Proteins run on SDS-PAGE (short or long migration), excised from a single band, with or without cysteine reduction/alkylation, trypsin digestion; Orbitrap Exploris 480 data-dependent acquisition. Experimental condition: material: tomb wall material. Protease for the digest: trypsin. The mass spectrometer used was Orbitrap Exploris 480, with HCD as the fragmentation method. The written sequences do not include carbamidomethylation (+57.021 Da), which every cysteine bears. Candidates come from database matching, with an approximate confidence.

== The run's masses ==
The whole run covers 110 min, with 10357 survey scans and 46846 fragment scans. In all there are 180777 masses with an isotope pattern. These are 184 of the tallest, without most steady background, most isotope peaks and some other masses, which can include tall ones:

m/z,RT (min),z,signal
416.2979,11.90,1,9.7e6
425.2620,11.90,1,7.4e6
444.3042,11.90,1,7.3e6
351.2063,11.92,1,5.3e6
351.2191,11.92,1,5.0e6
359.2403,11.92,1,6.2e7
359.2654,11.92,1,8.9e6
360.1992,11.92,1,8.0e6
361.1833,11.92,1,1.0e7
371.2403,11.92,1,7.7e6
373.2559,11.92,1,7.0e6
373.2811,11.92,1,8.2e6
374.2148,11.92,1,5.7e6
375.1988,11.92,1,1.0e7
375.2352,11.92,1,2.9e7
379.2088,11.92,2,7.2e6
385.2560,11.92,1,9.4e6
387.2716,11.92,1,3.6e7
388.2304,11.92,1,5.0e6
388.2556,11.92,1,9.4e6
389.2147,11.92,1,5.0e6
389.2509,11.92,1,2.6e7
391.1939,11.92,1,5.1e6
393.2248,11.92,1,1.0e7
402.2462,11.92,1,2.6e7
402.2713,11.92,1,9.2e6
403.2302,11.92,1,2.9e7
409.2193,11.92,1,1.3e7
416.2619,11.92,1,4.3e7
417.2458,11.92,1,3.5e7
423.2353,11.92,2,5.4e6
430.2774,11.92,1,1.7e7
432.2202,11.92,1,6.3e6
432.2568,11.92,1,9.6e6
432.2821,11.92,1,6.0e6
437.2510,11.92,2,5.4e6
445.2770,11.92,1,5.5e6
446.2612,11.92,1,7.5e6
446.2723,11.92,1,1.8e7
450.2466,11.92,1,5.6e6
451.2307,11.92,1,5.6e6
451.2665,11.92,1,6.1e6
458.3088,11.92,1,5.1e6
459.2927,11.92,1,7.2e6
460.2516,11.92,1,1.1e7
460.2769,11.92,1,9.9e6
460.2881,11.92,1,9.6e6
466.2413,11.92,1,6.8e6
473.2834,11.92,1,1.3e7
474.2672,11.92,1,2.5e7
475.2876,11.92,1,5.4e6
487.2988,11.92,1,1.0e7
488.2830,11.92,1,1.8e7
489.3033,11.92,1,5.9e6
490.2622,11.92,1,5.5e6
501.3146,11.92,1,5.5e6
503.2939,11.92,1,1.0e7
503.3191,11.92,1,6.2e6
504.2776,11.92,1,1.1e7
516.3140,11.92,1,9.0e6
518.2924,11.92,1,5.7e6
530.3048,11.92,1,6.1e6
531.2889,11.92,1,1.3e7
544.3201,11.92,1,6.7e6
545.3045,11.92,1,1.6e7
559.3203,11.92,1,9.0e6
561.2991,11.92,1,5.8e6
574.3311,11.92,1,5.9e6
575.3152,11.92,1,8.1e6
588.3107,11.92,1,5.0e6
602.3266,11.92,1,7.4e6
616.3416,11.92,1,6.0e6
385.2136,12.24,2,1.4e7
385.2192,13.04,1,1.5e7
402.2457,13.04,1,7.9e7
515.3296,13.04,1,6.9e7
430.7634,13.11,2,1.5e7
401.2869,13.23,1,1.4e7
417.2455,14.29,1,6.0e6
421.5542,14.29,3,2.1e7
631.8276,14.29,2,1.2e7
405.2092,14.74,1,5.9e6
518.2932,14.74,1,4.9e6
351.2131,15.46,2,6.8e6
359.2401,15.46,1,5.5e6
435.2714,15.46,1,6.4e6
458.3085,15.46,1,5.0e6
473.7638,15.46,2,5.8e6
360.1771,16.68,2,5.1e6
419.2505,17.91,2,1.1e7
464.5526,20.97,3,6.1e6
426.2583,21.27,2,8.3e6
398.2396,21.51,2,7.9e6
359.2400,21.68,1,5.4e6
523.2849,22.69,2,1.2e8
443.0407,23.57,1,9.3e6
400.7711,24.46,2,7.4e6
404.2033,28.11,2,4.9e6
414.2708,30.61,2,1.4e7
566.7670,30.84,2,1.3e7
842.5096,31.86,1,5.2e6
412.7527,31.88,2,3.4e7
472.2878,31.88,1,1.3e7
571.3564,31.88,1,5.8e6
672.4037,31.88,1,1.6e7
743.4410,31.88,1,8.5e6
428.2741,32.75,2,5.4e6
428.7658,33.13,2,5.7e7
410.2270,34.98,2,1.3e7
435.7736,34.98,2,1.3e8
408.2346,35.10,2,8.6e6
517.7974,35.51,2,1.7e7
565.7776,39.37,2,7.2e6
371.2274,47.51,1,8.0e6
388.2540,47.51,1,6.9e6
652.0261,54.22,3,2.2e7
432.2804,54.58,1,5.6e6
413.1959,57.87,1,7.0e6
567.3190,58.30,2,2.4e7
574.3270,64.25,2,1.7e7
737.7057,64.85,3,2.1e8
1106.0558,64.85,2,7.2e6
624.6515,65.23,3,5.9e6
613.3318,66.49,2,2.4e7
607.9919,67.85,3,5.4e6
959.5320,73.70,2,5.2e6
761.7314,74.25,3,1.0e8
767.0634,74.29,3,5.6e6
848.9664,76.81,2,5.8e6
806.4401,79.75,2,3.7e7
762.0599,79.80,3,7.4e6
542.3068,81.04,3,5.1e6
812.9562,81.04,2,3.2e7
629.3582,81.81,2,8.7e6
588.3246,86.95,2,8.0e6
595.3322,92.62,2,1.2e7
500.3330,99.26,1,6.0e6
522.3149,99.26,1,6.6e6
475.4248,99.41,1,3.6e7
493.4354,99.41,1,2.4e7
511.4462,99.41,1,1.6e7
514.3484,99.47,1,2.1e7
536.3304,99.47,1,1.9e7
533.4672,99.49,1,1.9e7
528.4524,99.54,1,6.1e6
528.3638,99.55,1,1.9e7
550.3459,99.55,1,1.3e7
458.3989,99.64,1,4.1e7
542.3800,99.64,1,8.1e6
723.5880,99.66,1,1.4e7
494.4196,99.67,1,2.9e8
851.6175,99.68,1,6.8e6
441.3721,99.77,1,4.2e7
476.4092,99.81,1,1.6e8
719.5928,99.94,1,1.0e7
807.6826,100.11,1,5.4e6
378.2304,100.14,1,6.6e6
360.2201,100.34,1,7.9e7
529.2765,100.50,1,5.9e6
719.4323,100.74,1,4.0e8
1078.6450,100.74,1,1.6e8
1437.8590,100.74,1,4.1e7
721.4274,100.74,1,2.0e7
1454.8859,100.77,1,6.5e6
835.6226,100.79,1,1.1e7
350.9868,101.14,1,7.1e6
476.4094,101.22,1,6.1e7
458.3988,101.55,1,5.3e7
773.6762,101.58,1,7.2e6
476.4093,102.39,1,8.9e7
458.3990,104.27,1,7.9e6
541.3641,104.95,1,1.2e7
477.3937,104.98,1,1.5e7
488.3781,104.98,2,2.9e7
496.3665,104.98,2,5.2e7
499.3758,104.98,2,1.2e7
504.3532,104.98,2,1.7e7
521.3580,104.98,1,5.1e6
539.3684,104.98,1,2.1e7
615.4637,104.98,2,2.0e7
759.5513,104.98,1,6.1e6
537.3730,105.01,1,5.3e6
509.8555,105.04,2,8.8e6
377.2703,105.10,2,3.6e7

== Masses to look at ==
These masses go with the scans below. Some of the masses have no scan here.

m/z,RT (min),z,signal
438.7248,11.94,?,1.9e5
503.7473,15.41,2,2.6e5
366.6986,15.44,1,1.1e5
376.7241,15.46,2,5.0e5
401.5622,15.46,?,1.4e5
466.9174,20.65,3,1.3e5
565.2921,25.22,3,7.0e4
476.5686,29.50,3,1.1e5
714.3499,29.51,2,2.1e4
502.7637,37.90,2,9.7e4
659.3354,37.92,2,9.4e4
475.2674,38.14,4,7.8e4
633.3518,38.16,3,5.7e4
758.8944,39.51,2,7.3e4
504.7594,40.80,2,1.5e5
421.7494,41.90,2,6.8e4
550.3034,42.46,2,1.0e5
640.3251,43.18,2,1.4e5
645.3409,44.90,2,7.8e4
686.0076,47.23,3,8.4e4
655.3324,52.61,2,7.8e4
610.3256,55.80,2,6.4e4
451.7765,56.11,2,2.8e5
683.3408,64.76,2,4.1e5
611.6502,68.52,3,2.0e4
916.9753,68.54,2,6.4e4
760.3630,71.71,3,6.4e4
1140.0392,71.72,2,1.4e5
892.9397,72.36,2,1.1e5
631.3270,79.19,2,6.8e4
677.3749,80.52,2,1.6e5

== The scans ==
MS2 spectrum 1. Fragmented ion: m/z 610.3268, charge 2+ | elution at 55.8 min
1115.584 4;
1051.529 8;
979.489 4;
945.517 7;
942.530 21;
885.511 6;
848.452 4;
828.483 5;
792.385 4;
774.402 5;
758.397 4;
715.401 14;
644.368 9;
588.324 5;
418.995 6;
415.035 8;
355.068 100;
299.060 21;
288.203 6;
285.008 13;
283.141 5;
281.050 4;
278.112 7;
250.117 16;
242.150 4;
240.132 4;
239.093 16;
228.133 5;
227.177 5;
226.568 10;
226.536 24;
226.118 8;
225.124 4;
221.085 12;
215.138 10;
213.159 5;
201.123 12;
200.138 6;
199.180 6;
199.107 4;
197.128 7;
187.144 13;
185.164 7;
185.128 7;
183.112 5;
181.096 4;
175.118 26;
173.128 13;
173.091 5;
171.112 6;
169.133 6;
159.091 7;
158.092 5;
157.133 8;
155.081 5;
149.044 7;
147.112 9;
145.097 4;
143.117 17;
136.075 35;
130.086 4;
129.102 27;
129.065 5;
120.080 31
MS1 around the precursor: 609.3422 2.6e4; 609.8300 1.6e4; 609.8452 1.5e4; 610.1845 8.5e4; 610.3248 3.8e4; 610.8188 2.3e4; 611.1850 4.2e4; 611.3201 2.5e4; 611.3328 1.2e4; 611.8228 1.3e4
Fragment matches: 136.075 imm Y, 158.092 y1-NH3, 175.118 y1, 228.133 int GGL, 242.150 int GLA, 250.117 a2, 278.112 b2, 288.203 y2, 644.368 y6, 715.401 y7, 828.483 y8, 885.511 y9, 942.530 y10
Proposed peptide: NYGGLAGGIEIR - near certain, 99%

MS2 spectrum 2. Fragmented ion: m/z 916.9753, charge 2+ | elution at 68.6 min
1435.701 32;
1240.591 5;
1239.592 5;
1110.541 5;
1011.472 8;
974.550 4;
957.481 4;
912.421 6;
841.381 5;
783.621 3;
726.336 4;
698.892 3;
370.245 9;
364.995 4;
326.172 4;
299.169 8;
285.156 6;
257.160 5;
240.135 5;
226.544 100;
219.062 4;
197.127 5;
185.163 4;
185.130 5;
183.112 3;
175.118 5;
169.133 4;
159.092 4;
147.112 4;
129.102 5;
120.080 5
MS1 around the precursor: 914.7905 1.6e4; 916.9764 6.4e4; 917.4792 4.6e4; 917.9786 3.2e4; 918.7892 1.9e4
Fragment matches: 175.118 y1, 185.130 b2, 285.156 int AGGV, 299.169 b4, 326.172 int PVE, 726.336 y6, 841.381 y7, 912.421 y8, 974.550 b11-H2O, 1011.472 y9, 1110.541 y10, 1239.592 y11, 1240.591 y11 isotope, 1435.701 y13
Proposed peptide: LAGGVPVEVVADETTGYR - near certain, 99%

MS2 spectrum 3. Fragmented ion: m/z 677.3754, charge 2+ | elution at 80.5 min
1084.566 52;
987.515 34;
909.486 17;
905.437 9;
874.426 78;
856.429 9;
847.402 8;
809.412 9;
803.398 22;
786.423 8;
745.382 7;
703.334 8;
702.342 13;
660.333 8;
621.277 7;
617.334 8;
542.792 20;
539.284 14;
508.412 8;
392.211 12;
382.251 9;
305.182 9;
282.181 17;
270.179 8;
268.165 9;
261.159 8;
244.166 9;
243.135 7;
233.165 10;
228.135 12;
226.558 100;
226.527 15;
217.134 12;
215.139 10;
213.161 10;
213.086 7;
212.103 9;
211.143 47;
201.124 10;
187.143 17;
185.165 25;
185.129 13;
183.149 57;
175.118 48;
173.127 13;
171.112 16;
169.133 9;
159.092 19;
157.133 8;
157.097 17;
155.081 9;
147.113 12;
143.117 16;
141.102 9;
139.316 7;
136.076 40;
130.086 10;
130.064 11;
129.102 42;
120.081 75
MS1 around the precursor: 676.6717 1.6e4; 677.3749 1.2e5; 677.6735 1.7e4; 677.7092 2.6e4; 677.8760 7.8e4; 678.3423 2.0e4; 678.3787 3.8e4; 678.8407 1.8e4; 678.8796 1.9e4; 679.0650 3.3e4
Fragment matches: 120.081 imm F, 129.102 a2, 130.086 y1-NH3, 136.076 imm Y, 143.117 int GL-CO, 147.113 y1, 157.097 b2, 157.133 int LA-CO, 171.112 int GL, 183.149 int LP-CO, 185.129 int LA, 211.143 int LP, 268.165 int GLP, 270.179 b3, 282.181 int PLA, 305.182 y3, 392.211 y4, 539.284 y5, 542.792 y10²⁺, 702.342 y6, 803.398 y7, 856.429 y8-H2O, 874.426 y8, 987.515 y9, 1084.566 y10
Proposed peptide: VGLPLATYFSGTK - near certain, 99%

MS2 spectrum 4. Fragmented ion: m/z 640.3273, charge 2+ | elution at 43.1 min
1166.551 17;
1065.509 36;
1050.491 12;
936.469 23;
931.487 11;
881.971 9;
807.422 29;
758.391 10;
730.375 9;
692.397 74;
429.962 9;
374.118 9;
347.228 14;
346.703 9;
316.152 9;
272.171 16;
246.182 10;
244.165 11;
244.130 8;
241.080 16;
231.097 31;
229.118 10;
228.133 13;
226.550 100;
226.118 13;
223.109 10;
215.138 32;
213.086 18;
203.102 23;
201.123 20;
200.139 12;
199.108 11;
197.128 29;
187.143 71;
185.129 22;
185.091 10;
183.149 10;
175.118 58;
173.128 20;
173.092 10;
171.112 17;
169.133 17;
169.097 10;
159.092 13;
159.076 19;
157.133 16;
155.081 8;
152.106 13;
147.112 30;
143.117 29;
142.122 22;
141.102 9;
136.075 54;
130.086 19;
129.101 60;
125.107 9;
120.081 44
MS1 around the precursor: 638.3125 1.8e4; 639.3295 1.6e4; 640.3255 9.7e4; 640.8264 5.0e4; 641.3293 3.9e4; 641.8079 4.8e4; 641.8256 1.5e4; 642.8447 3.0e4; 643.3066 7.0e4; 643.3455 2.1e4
Fragment matches: 120.081 imm F, 129.101 y1-H2O, 130.086 y1-NH3, 147.112 y1, 187.143 a2, 197.128 b2-H2O, 215.138 b2, 246.182 y2, 346.703 y6²⁺, 347.228 y3, 374.118 int EED, 692.397 y6, 807.422 y7, 936.469 y8, 1065.509 y9, 1166.551 y10
Proposed peptide: LTEEDPTFTVK - near certain, 99%

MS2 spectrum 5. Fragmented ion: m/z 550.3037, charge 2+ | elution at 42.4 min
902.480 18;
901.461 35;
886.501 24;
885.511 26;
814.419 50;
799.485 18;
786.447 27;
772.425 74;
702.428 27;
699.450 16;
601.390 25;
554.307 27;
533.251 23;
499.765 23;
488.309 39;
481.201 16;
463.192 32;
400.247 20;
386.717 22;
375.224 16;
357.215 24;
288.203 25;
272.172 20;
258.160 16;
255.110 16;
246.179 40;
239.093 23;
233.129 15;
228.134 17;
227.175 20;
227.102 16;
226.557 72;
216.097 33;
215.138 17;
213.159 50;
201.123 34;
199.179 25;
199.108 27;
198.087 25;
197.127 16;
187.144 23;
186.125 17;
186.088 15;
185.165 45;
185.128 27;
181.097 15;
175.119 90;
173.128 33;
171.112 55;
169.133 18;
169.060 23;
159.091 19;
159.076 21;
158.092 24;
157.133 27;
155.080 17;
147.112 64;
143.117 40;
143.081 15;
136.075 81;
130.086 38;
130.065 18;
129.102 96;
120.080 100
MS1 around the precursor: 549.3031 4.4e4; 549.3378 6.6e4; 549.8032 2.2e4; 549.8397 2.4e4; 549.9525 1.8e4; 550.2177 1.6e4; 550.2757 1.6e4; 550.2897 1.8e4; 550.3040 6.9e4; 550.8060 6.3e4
Fragment matches: 129.102 y1-H2O, 130.086 y1-NH3, 147.112 y1, 159.076 a2, 169.060 b2-H2O, 216.097 a3, 246.179 y2, 357.215 y3-H2O, 375.224 y3, 400.247 y7²⁺, 481.201 b6-H2O, 488.309 y4, 601.390 y5, 702.428 y6, 799.485 y7
Proposed peptide: EGGGPTLIEVK - near certain, 99%

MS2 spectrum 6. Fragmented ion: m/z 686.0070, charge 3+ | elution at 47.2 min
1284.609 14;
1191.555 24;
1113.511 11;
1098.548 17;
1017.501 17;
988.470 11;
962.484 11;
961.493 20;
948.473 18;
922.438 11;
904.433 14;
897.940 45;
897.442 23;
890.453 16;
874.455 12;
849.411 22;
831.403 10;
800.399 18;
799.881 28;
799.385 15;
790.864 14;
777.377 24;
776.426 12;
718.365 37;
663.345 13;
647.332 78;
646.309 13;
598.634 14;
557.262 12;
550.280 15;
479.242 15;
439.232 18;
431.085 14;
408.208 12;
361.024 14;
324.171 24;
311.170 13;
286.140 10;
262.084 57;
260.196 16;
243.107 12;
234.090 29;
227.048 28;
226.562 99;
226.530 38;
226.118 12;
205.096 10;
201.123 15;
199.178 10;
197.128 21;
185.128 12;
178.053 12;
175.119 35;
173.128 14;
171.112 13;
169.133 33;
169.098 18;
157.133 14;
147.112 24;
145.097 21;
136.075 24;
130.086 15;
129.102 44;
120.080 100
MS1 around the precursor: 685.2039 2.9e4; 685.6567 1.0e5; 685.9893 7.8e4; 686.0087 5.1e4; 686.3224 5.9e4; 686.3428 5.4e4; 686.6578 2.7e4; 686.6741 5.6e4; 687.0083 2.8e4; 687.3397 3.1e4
Fragment matches: 120.080 b3-H2O²⁺, 129.102 y1-H2O, 130.086 y1-NH3, 147.112 y1, 286.140 int LGD, 311.170 int APAA, 324.171 y7²⁺, 408.208 y4, 479.242 y5, 550.280 y6, 646.309 b7-NH3, 647.332 y7, 663.345 b7, 718.365 y8, 776.426 b8, 948.473 b10, 1191.555 b13
Proposed peptide: KAGFSTALGDEGGFAPAASSSK - very likely, 90%

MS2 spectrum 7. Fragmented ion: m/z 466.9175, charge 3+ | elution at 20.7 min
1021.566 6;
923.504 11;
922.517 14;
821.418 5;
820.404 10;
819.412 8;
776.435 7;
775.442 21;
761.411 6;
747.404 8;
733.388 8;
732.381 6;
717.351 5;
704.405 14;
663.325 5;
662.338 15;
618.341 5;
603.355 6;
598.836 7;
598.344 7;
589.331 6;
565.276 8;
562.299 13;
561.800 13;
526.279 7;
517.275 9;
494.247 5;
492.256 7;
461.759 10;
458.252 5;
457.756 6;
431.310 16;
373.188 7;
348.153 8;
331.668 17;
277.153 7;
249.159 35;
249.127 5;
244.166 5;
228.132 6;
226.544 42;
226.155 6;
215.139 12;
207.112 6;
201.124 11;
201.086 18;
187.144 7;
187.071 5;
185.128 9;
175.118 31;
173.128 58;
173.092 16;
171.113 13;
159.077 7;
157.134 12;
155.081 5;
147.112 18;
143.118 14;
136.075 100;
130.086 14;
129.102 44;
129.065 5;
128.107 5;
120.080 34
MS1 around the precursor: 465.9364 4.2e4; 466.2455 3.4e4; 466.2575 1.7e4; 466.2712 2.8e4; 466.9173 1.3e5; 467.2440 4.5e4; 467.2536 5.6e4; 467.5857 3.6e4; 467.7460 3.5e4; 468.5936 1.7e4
Fragment matches: 120.080 imm F, 129.102 y1-H2O, 130.086 y1-NH3, 136.075 imm Y, 147.112 y1, 249.159 a2, 277.153 b2, 348.153 int AEF, 431.310 y3, 461.759 y8²⁺, 517.275 y9-H2O²⁺, 526.279 y9²⁺, 561.800 y10²⁺, 562.299 y10²⁺ isotope, 618.341 y11²⁺, 704.405 y6, 775.442 y7, 922.517 y8
Proposed peptide: YLAEFASGEKRK - near certain, 99%

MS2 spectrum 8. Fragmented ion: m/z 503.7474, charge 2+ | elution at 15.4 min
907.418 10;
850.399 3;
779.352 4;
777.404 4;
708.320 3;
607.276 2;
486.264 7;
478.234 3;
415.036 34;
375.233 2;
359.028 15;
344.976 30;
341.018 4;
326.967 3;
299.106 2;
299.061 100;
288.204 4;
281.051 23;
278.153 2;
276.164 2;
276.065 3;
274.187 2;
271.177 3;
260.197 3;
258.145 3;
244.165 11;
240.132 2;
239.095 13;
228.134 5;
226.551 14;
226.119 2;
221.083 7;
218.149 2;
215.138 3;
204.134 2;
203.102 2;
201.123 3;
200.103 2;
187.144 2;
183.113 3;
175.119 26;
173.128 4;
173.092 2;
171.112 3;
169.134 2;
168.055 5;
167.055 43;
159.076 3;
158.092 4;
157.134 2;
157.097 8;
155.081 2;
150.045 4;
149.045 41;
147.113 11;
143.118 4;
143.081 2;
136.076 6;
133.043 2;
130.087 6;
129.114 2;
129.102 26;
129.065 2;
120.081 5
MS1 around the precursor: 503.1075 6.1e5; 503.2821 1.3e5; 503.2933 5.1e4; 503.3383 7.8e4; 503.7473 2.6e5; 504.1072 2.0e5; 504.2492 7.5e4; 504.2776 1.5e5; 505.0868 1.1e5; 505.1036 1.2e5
Fragment matches: 129.102 a2, 130.087 y1-NH3, 147.113 y1, 157.097 b2, 228.134 b3, 278.153 y2, 478.234 y4, 607.276 y5, 708.320 y6, 779.352 y7, 850.399 y8, 907.418 y9
Proposed peptide: VGAATEAEMK - very likely, 90%

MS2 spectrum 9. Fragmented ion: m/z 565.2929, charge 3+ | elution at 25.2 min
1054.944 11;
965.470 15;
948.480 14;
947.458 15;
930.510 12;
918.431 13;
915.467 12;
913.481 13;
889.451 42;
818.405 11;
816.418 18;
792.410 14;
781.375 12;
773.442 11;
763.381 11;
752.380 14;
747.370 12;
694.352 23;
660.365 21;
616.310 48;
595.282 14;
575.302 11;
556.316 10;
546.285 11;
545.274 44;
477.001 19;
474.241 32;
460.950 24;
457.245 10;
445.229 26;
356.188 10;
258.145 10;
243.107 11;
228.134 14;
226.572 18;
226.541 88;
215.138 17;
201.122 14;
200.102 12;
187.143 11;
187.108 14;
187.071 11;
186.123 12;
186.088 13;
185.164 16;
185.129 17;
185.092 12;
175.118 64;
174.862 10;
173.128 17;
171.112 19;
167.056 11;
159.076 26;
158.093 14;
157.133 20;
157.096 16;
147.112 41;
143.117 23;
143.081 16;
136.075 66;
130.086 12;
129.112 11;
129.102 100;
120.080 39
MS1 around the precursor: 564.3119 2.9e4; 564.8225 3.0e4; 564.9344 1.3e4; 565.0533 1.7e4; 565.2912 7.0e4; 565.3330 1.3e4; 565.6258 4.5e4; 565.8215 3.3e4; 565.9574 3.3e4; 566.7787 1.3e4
Fragment matches: 129.112 imm R, 158.093 y1-NH3, 159.076 b2, 175.118 y1, 186.088 int GAG, 243.107 int ANG, 457.245 y10²⁺, 474.241 y5, 545.274 y6, 575.302 b12²⁺, 595.282 b6, 616.310 y7, 694.352 b7, 763.381 b8-H2O, 781.375 b8, 816.418 y9, 913.481 y10, 947.458 b10-H2O, 965.470 b10
Proposed peptide: TGEHAVVSPSLAANGAGR - near certain, 99%

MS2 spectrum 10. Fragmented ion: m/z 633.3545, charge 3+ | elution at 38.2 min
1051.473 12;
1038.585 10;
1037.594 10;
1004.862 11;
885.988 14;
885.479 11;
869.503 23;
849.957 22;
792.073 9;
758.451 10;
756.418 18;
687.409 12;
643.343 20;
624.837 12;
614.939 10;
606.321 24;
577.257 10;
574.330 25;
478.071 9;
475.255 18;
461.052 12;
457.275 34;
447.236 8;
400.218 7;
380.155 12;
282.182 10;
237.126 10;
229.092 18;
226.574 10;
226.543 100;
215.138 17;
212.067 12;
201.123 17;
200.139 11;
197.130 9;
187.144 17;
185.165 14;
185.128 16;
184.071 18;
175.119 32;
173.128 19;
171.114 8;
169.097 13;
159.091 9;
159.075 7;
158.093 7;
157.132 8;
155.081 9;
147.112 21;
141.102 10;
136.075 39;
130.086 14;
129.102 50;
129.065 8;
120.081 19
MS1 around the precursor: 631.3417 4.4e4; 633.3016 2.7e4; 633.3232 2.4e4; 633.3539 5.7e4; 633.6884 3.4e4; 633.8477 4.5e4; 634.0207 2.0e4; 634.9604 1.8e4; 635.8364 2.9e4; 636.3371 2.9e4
Fragment matches: 158.093 y1-NH3, 175.119 y1, 200.139 b2, 475.255 y5, 574.330 y6, 606.321 b12²⁺, 687.409 y7, 758.451 y8, 849.957 y17²⁺, 885.479 y18²⁺
Proposed peptide: KASGRPELTEAAIVVSGGR - very likely, 90%

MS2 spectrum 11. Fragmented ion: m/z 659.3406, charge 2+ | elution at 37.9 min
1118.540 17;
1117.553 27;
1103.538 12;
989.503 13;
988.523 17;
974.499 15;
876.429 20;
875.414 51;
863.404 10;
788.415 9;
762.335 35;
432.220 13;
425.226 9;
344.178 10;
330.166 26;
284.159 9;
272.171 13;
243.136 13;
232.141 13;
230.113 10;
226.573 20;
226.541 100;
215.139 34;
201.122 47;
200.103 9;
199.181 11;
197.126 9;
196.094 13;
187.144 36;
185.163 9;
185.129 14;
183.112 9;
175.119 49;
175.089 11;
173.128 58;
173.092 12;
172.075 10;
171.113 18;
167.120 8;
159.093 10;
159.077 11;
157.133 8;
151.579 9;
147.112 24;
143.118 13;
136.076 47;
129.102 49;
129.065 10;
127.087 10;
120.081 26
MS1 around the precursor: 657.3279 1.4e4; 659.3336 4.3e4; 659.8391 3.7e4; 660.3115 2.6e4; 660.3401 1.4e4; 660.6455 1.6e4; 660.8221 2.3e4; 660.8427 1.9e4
Fragment matches: 173.128 a2, 175.119 y1, 183.112 b2-H2O, 201.122 b2, 232.141 y2, 330.166 b3, 432.220 y4, 762.335 y7, 875.414 y8, 988.523 y9, 1117.553 y10
Proposed peptide: TVEIINTDAEGR - toss-up, 45% / TVEILNTDAEGR - toss-up, 45%
The I/L forms fit the peaks equally well.

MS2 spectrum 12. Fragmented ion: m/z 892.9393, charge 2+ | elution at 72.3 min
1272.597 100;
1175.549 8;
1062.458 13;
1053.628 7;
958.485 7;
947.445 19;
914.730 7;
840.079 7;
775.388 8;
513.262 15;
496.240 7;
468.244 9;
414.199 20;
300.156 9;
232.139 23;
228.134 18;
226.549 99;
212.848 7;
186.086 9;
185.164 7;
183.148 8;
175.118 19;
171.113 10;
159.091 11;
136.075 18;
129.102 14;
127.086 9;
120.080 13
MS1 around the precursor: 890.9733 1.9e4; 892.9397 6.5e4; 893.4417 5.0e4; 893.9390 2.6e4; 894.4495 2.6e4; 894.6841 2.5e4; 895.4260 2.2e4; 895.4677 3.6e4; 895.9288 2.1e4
Fragment matches: 175.118 y1, 228.134 int LN, 232.139 y2, 300.156 b3, 414.199 b4, 496.240 b5-NH3, 513.262 b5, 775.388 y7, 947.445 y9, 1062.458 y10, 1175.549 y11, 1272.597 y12
Proposed peptide: ADLNVPLDGDVITDDGR - near certain, 99%

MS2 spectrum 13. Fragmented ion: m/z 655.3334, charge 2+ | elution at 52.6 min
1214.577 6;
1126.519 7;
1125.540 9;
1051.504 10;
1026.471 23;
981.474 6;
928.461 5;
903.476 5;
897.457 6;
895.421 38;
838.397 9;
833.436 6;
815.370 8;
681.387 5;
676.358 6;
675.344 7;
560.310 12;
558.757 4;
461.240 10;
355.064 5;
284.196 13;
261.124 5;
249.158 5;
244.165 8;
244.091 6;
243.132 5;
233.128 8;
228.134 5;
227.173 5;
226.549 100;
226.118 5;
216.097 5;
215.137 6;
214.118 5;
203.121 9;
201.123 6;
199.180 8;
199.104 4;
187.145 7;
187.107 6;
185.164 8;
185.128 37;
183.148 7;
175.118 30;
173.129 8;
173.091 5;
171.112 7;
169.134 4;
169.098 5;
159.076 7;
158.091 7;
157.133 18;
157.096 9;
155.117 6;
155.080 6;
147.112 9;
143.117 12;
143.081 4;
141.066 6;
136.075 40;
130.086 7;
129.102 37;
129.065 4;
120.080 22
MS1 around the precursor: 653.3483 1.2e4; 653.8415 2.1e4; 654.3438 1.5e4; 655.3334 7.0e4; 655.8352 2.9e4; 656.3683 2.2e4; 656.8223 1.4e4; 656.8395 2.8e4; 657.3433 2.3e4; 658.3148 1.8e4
Fragment matches: 136.075 imm Y, 157.133 a2, 158.091 y1-NH3, 175.118 y1, 185.128 b2, 284.196 b3, 461.240 y4, 560.310 y5, 675.344 y6, 838.397 y7, 895.421 y8, 1026.471 y9, 1125.540 y10
Proposed peptide: ALVMGYDVSAQR - near certain, 99%

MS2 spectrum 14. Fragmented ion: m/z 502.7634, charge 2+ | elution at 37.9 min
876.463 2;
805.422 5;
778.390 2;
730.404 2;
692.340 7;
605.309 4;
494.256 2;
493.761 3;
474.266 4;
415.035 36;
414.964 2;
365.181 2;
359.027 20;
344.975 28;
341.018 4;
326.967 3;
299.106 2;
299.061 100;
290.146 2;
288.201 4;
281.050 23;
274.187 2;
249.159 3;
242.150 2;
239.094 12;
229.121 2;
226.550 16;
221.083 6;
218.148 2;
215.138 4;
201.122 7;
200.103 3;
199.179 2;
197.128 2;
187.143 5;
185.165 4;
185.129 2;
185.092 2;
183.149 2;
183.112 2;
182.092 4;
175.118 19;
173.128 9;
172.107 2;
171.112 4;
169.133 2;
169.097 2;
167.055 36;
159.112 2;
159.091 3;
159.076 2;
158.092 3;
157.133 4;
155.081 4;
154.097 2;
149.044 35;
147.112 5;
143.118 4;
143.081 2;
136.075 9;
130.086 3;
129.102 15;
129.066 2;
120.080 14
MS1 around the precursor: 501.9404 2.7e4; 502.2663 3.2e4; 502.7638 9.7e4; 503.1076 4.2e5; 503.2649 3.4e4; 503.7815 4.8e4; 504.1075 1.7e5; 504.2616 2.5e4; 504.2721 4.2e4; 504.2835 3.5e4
Fragment matches: 158.092 y1-NH3, 172.107 a2, 175.118 y1, 182.092 b2-H2O, 200.103 b2, 229.121 y4-NH3²⁺, 290.146 y2, 474.266 y4, 493.761 precursor-H2O²⁺, 494.256 precursor-NH3²⁺, 605.309 y5, 692.340 y6, 805.422 y7, 876.463 y8
Proposed peptide: QAISMALDR - likely, 70% / AAGLSMDALR - long shot, 20%
More than one sequence is compatible with the scan.

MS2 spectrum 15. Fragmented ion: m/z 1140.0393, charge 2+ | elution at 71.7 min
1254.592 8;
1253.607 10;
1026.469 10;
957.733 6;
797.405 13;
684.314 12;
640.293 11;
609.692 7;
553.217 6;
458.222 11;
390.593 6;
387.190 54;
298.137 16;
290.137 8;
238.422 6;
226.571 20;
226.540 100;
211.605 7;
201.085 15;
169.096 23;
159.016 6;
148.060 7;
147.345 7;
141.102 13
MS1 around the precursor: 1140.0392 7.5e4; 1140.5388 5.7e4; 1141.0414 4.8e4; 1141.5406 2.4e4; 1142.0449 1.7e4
Fragment matches: 201.085 y2-H2O, 290.137 y3, 298.137 int AEP, 387.190 y4, 458.222 y5, 553.217 b6-H2O, 684.314 b7, 797.405 b8, 1026.469 y11, 1253.607 b14
Proposed peptide: AAEDPSILAGGAAEPAAAEEAPAEA - very likely, 90%

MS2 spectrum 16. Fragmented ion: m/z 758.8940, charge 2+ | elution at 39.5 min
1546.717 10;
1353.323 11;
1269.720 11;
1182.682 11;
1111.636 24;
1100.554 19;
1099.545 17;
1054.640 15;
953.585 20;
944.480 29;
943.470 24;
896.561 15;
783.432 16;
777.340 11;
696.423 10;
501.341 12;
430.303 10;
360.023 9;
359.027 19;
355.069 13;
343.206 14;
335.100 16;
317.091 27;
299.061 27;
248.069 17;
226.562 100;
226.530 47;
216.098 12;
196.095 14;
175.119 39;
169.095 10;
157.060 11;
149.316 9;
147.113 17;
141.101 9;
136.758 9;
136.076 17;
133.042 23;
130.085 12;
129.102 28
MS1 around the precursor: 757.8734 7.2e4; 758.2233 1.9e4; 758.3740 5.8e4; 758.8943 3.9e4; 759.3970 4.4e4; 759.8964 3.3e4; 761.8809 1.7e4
Fragment matches: 129.102 y1-H2O, 130.085 y1-NH3, 133.042 a1, 147.113 y1, 216.098 int SAG, 248.069 b2, 317.091 b3-H2O, 335.100 b3, 430.303 y4, 501.341 y5, 896.561 y9, 953.585 y10, 1054.640 y11, 1111.636 y12, 1182.682 y13, 1269.720 y14
Proposed peptide: CSSAGTGPAQVAVAIK - near certain, 99%

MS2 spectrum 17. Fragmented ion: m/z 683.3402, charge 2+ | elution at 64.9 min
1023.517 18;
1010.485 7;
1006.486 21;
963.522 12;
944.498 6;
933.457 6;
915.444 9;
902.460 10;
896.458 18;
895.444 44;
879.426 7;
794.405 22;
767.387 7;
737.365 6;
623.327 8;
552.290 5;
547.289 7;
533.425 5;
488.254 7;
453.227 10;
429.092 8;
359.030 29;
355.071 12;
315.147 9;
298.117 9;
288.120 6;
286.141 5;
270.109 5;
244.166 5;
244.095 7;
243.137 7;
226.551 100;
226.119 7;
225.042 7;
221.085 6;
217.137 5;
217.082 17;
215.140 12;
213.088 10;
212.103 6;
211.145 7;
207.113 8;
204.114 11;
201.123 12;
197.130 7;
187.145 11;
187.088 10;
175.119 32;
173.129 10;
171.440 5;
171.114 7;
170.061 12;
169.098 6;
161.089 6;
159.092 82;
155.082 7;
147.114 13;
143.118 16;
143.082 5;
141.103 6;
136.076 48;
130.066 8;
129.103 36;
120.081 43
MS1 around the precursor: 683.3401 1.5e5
Fragment matches: 120.081 imm F, 129.103 a2, 159.092 imm W, 175.119 y1, 453.227 y3, 552.290 y4, 623.327 y5, 737.365 y6, 794.405 y7, 895.444 y8, 1006.486 y9-NH3, 1023.517 y9
Proposed peptide: GVWQTGNAVFMR - near certain, 99%

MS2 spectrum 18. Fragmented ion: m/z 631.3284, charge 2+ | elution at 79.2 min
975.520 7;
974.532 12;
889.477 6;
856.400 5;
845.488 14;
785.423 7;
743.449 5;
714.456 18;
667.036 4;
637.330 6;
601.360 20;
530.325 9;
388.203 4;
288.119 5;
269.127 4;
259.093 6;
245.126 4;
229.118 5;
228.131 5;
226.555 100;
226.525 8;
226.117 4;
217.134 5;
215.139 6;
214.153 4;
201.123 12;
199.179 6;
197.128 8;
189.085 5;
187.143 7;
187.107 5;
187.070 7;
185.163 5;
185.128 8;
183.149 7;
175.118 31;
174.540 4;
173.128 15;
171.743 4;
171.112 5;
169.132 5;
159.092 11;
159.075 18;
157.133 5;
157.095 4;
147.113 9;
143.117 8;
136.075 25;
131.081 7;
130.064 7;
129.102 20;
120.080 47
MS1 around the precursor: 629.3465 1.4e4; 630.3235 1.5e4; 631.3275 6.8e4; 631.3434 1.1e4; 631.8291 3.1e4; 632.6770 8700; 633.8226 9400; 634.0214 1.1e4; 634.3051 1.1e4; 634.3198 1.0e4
Fragment matches: 131.081 a2, 159.075 b2, 175.118 y1, 288.119 b3, 530.325 y4, 601.360 y5, 714.456 y6, 845.488 y7, 974.532 y8
Proposed peptide: TGEEMLALLER - near certain, 99%

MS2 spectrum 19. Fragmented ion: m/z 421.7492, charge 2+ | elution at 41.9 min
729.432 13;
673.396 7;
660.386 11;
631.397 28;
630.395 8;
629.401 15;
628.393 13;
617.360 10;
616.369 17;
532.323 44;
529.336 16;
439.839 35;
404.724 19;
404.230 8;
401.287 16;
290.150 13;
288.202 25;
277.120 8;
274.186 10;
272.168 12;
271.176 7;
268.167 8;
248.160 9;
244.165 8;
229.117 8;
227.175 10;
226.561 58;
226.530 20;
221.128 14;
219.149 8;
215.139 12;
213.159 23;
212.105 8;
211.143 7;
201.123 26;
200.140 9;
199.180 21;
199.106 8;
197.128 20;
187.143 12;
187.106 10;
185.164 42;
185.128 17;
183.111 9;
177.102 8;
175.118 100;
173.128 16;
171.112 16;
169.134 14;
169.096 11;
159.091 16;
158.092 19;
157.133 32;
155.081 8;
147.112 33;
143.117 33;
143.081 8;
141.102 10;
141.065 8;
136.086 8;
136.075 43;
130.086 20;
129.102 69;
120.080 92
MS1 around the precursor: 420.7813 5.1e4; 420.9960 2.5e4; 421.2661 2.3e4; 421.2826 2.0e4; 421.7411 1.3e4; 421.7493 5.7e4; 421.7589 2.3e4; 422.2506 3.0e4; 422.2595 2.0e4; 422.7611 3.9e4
Fragment matches: none
Proposed peptide: not identified

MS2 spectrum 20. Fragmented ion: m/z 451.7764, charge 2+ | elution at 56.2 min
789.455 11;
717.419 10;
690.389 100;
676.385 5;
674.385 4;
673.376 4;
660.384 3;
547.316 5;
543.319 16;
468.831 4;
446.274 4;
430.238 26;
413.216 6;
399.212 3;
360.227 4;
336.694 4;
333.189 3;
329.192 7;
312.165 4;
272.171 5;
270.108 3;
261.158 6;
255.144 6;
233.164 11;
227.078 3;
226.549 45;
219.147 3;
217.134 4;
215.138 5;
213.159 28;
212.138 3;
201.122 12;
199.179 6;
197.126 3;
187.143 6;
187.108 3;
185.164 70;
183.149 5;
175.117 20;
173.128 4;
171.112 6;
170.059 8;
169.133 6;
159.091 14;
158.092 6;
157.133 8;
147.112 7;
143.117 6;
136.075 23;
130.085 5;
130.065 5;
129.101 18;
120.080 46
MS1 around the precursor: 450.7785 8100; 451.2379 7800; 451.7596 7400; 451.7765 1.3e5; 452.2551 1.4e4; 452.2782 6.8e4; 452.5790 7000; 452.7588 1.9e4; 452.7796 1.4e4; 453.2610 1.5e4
Fragment matches: 120.080 imm F, 158.092 y1-NH3, 175.117 y1, 185.164 a2, 187.143 int LT-CO, 197.126 int LT-H2O, 213.159 b2, 215.138 int LT, 233.164 int FL-CO, 255.144 y2-NH3, 261.158 int FL, 272.171 y2, 312.165 y3-NH3, 329.192 y3, 336.694 y6-H2O²⁺, 360.227 b3, 413.216 y4-NH3, 430.238 y4, 543.319 y5, 690.389 y6, 789.455 y7
Proposed peptide: LVFLTGPR - near certain, 99%

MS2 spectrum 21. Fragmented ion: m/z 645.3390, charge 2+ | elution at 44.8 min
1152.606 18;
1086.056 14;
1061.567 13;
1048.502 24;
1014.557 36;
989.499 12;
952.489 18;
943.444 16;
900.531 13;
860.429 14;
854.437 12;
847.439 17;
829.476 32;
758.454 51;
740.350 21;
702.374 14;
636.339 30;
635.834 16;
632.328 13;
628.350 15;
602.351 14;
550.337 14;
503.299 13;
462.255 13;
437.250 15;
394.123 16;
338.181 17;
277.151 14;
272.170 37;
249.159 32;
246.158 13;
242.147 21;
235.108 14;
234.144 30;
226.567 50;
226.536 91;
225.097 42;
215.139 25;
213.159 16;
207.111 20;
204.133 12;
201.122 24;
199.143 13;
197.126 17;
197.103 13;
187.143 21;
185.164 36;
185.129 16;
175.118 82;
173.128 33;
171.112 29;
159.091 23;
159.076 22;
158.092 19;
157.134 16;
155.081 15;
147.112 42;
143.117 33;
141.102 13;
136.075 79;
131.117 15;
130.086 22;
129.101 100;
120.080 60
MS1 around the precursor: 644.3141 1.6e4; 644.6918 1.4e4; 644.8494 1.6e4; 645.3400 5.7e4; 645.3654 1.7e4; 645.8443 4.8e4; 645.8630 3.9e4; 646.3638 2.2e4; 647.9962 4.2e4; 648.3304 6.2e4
Fragment matches: 129.101 y1-H2O, 130.086 y1-NH3, 136.075 imm Y, 147.112 y1, 197.103 a2, 225.097 b2, 234.144 y2, 338.181 b3, 394.123 int YDD, 462.255 y4, 550.337 b5, 636.339 precursor-H2O²⁺, 740.350 y6, 943.444 b8, 952.489 y8, 1152.606 y10
Proposed peptide: HSLIVYDDLSK - near certain, 99%

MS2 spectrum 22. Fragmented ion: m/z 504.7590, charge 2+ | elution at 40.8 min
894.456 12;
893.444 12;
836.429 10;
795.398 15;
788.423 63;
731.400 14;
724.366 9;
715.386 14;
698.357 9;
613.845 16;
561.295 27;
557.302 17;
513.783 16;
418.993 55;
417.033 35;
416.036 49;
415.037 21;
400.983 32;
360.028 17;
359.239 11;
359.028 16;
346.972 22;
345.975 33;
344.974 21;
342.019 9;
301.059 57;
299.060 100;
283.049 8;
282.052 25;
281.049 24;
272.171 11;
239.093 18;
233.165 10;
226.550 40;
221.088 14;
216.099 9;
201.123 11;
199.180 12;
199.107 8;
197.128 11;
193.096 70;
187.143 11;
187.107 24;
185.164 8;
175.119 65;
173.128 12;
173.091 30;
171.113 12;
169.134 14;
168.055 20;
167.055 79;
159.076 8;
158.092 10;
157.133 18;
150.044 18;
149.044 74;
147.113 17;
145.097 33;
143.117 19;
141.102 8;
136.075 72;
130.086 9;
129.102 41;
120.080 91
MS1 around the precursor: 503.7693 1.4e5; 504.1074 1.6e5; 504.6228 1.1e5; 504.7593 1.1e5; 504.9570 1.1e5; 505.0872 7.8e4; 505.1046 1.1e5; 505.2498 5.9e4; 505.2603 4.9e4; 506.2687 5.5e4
Fragment matches: 136.075 imm Y, 158.092 y1-NH3, 175.119 y1, 193.096 a2, 221.088 b2, 359.239 y3, 561.295 y5, 731.400 y7, 788.423 y8
Proposed peptide: GYGGLSDLAR - likely, 70% / GYGGLSDIAR - long shot, 25%
The I/L forms fit the peaks equally well.

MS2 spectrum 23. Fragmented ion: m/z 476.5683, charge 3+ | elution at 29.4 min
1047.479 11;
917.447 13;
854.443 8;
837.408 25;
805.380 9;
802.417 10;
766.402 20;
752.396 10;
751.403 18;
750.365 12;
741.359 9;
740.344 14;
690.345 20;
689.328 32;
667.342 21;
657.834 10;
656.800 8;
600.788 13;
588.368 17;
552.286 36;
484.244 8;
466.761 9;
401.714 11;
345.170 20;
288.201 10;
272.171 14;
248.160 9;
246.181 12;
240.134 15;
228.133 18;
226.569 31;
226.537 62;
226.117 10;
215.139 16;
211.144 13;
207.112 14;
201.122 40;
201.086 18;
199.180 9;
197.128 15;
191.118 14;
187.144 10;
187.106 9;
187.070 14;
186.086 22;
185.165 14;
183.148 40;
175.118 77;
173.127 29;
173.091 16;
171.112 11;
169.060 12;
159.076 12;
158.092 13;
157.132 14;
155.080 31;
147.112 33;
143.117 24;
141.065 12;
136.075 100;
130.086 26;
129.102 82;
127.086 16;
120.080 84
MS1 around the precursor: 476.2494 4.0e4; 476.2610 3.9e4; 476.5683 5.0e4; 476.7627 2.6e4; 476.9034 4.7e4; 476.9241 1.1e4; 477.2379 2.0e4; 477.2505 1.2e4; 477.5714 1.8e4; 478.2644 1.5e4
Fragment matches: 136.075 imm Y, 158.092 y1-NH3, 175.118 y1, 228.133 b2, 345.170 y5²⁺, 401.714 y6²⁺, 552.286 y4, 600.788 y10²⁺, 689.328 y5, 802.417 y6, 917.447 y7
Proposed peptide: VQGPEDIHYVDR - near certain, 99%

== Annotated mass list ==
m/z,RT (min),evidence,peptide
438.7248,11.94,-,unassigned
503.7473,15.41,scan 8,VGAATEAEMK
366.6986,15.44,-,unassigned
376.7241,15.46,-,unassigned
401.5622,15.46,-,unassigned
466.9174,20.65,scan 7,YLAEFASGEKRK
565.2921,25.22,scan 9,TGEHAVVSPSLAANGAGR
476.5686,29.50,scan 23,VQGPEDIHYVDR
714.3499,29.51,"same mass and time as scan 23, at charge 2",VQGPEDIHYVDR
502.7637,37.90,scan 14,QAISMALDR (uncertain)
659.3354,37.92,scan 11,TVEIINTDAEGR (I or L uncertain)
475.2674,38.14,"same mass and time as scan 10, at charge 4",KASGRPELTEAAIVVSGGR
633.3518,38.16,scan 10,KASGRPELTEAAIVVSGGR
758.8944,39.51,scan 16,CSSAGTGPAQVAVAIK
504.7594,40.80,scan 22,GYGGLSDLAR (I or L uncertain)
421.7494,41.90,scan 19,unassigned
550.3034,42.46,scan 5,EGGGPTLIEVK
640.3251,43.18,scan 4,LTEEDPTFTVK
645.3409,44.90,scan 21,HSLIVYDDLSK
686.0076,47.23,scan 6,KAGFSTALGDEGGFAPAASSSK
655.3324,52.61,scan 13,ALVMGYDVSAQR
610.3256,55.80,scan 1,NYGGLAGGIEIR
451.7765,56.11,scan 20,LVFLTGPR
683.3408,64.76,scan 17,GVWQTGNAVFMR
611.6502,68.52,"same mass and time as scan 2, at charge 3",LAGGVPVEVVADETTGYR
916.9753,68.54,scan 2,LAGGVPVEVVADETTGYR
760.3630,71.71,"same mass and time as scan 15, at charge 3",AAEDPSILAGGAAEPAAAEEAPAEA
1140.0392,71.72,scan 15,AAEDPSILAGGAAEPAAAEEAPAEA
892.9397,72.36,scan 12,ADLNVPLDGDVITDDGR
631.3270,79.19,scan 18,TGEEMLALLER
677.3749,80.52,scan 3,VGLPLATYFSGTK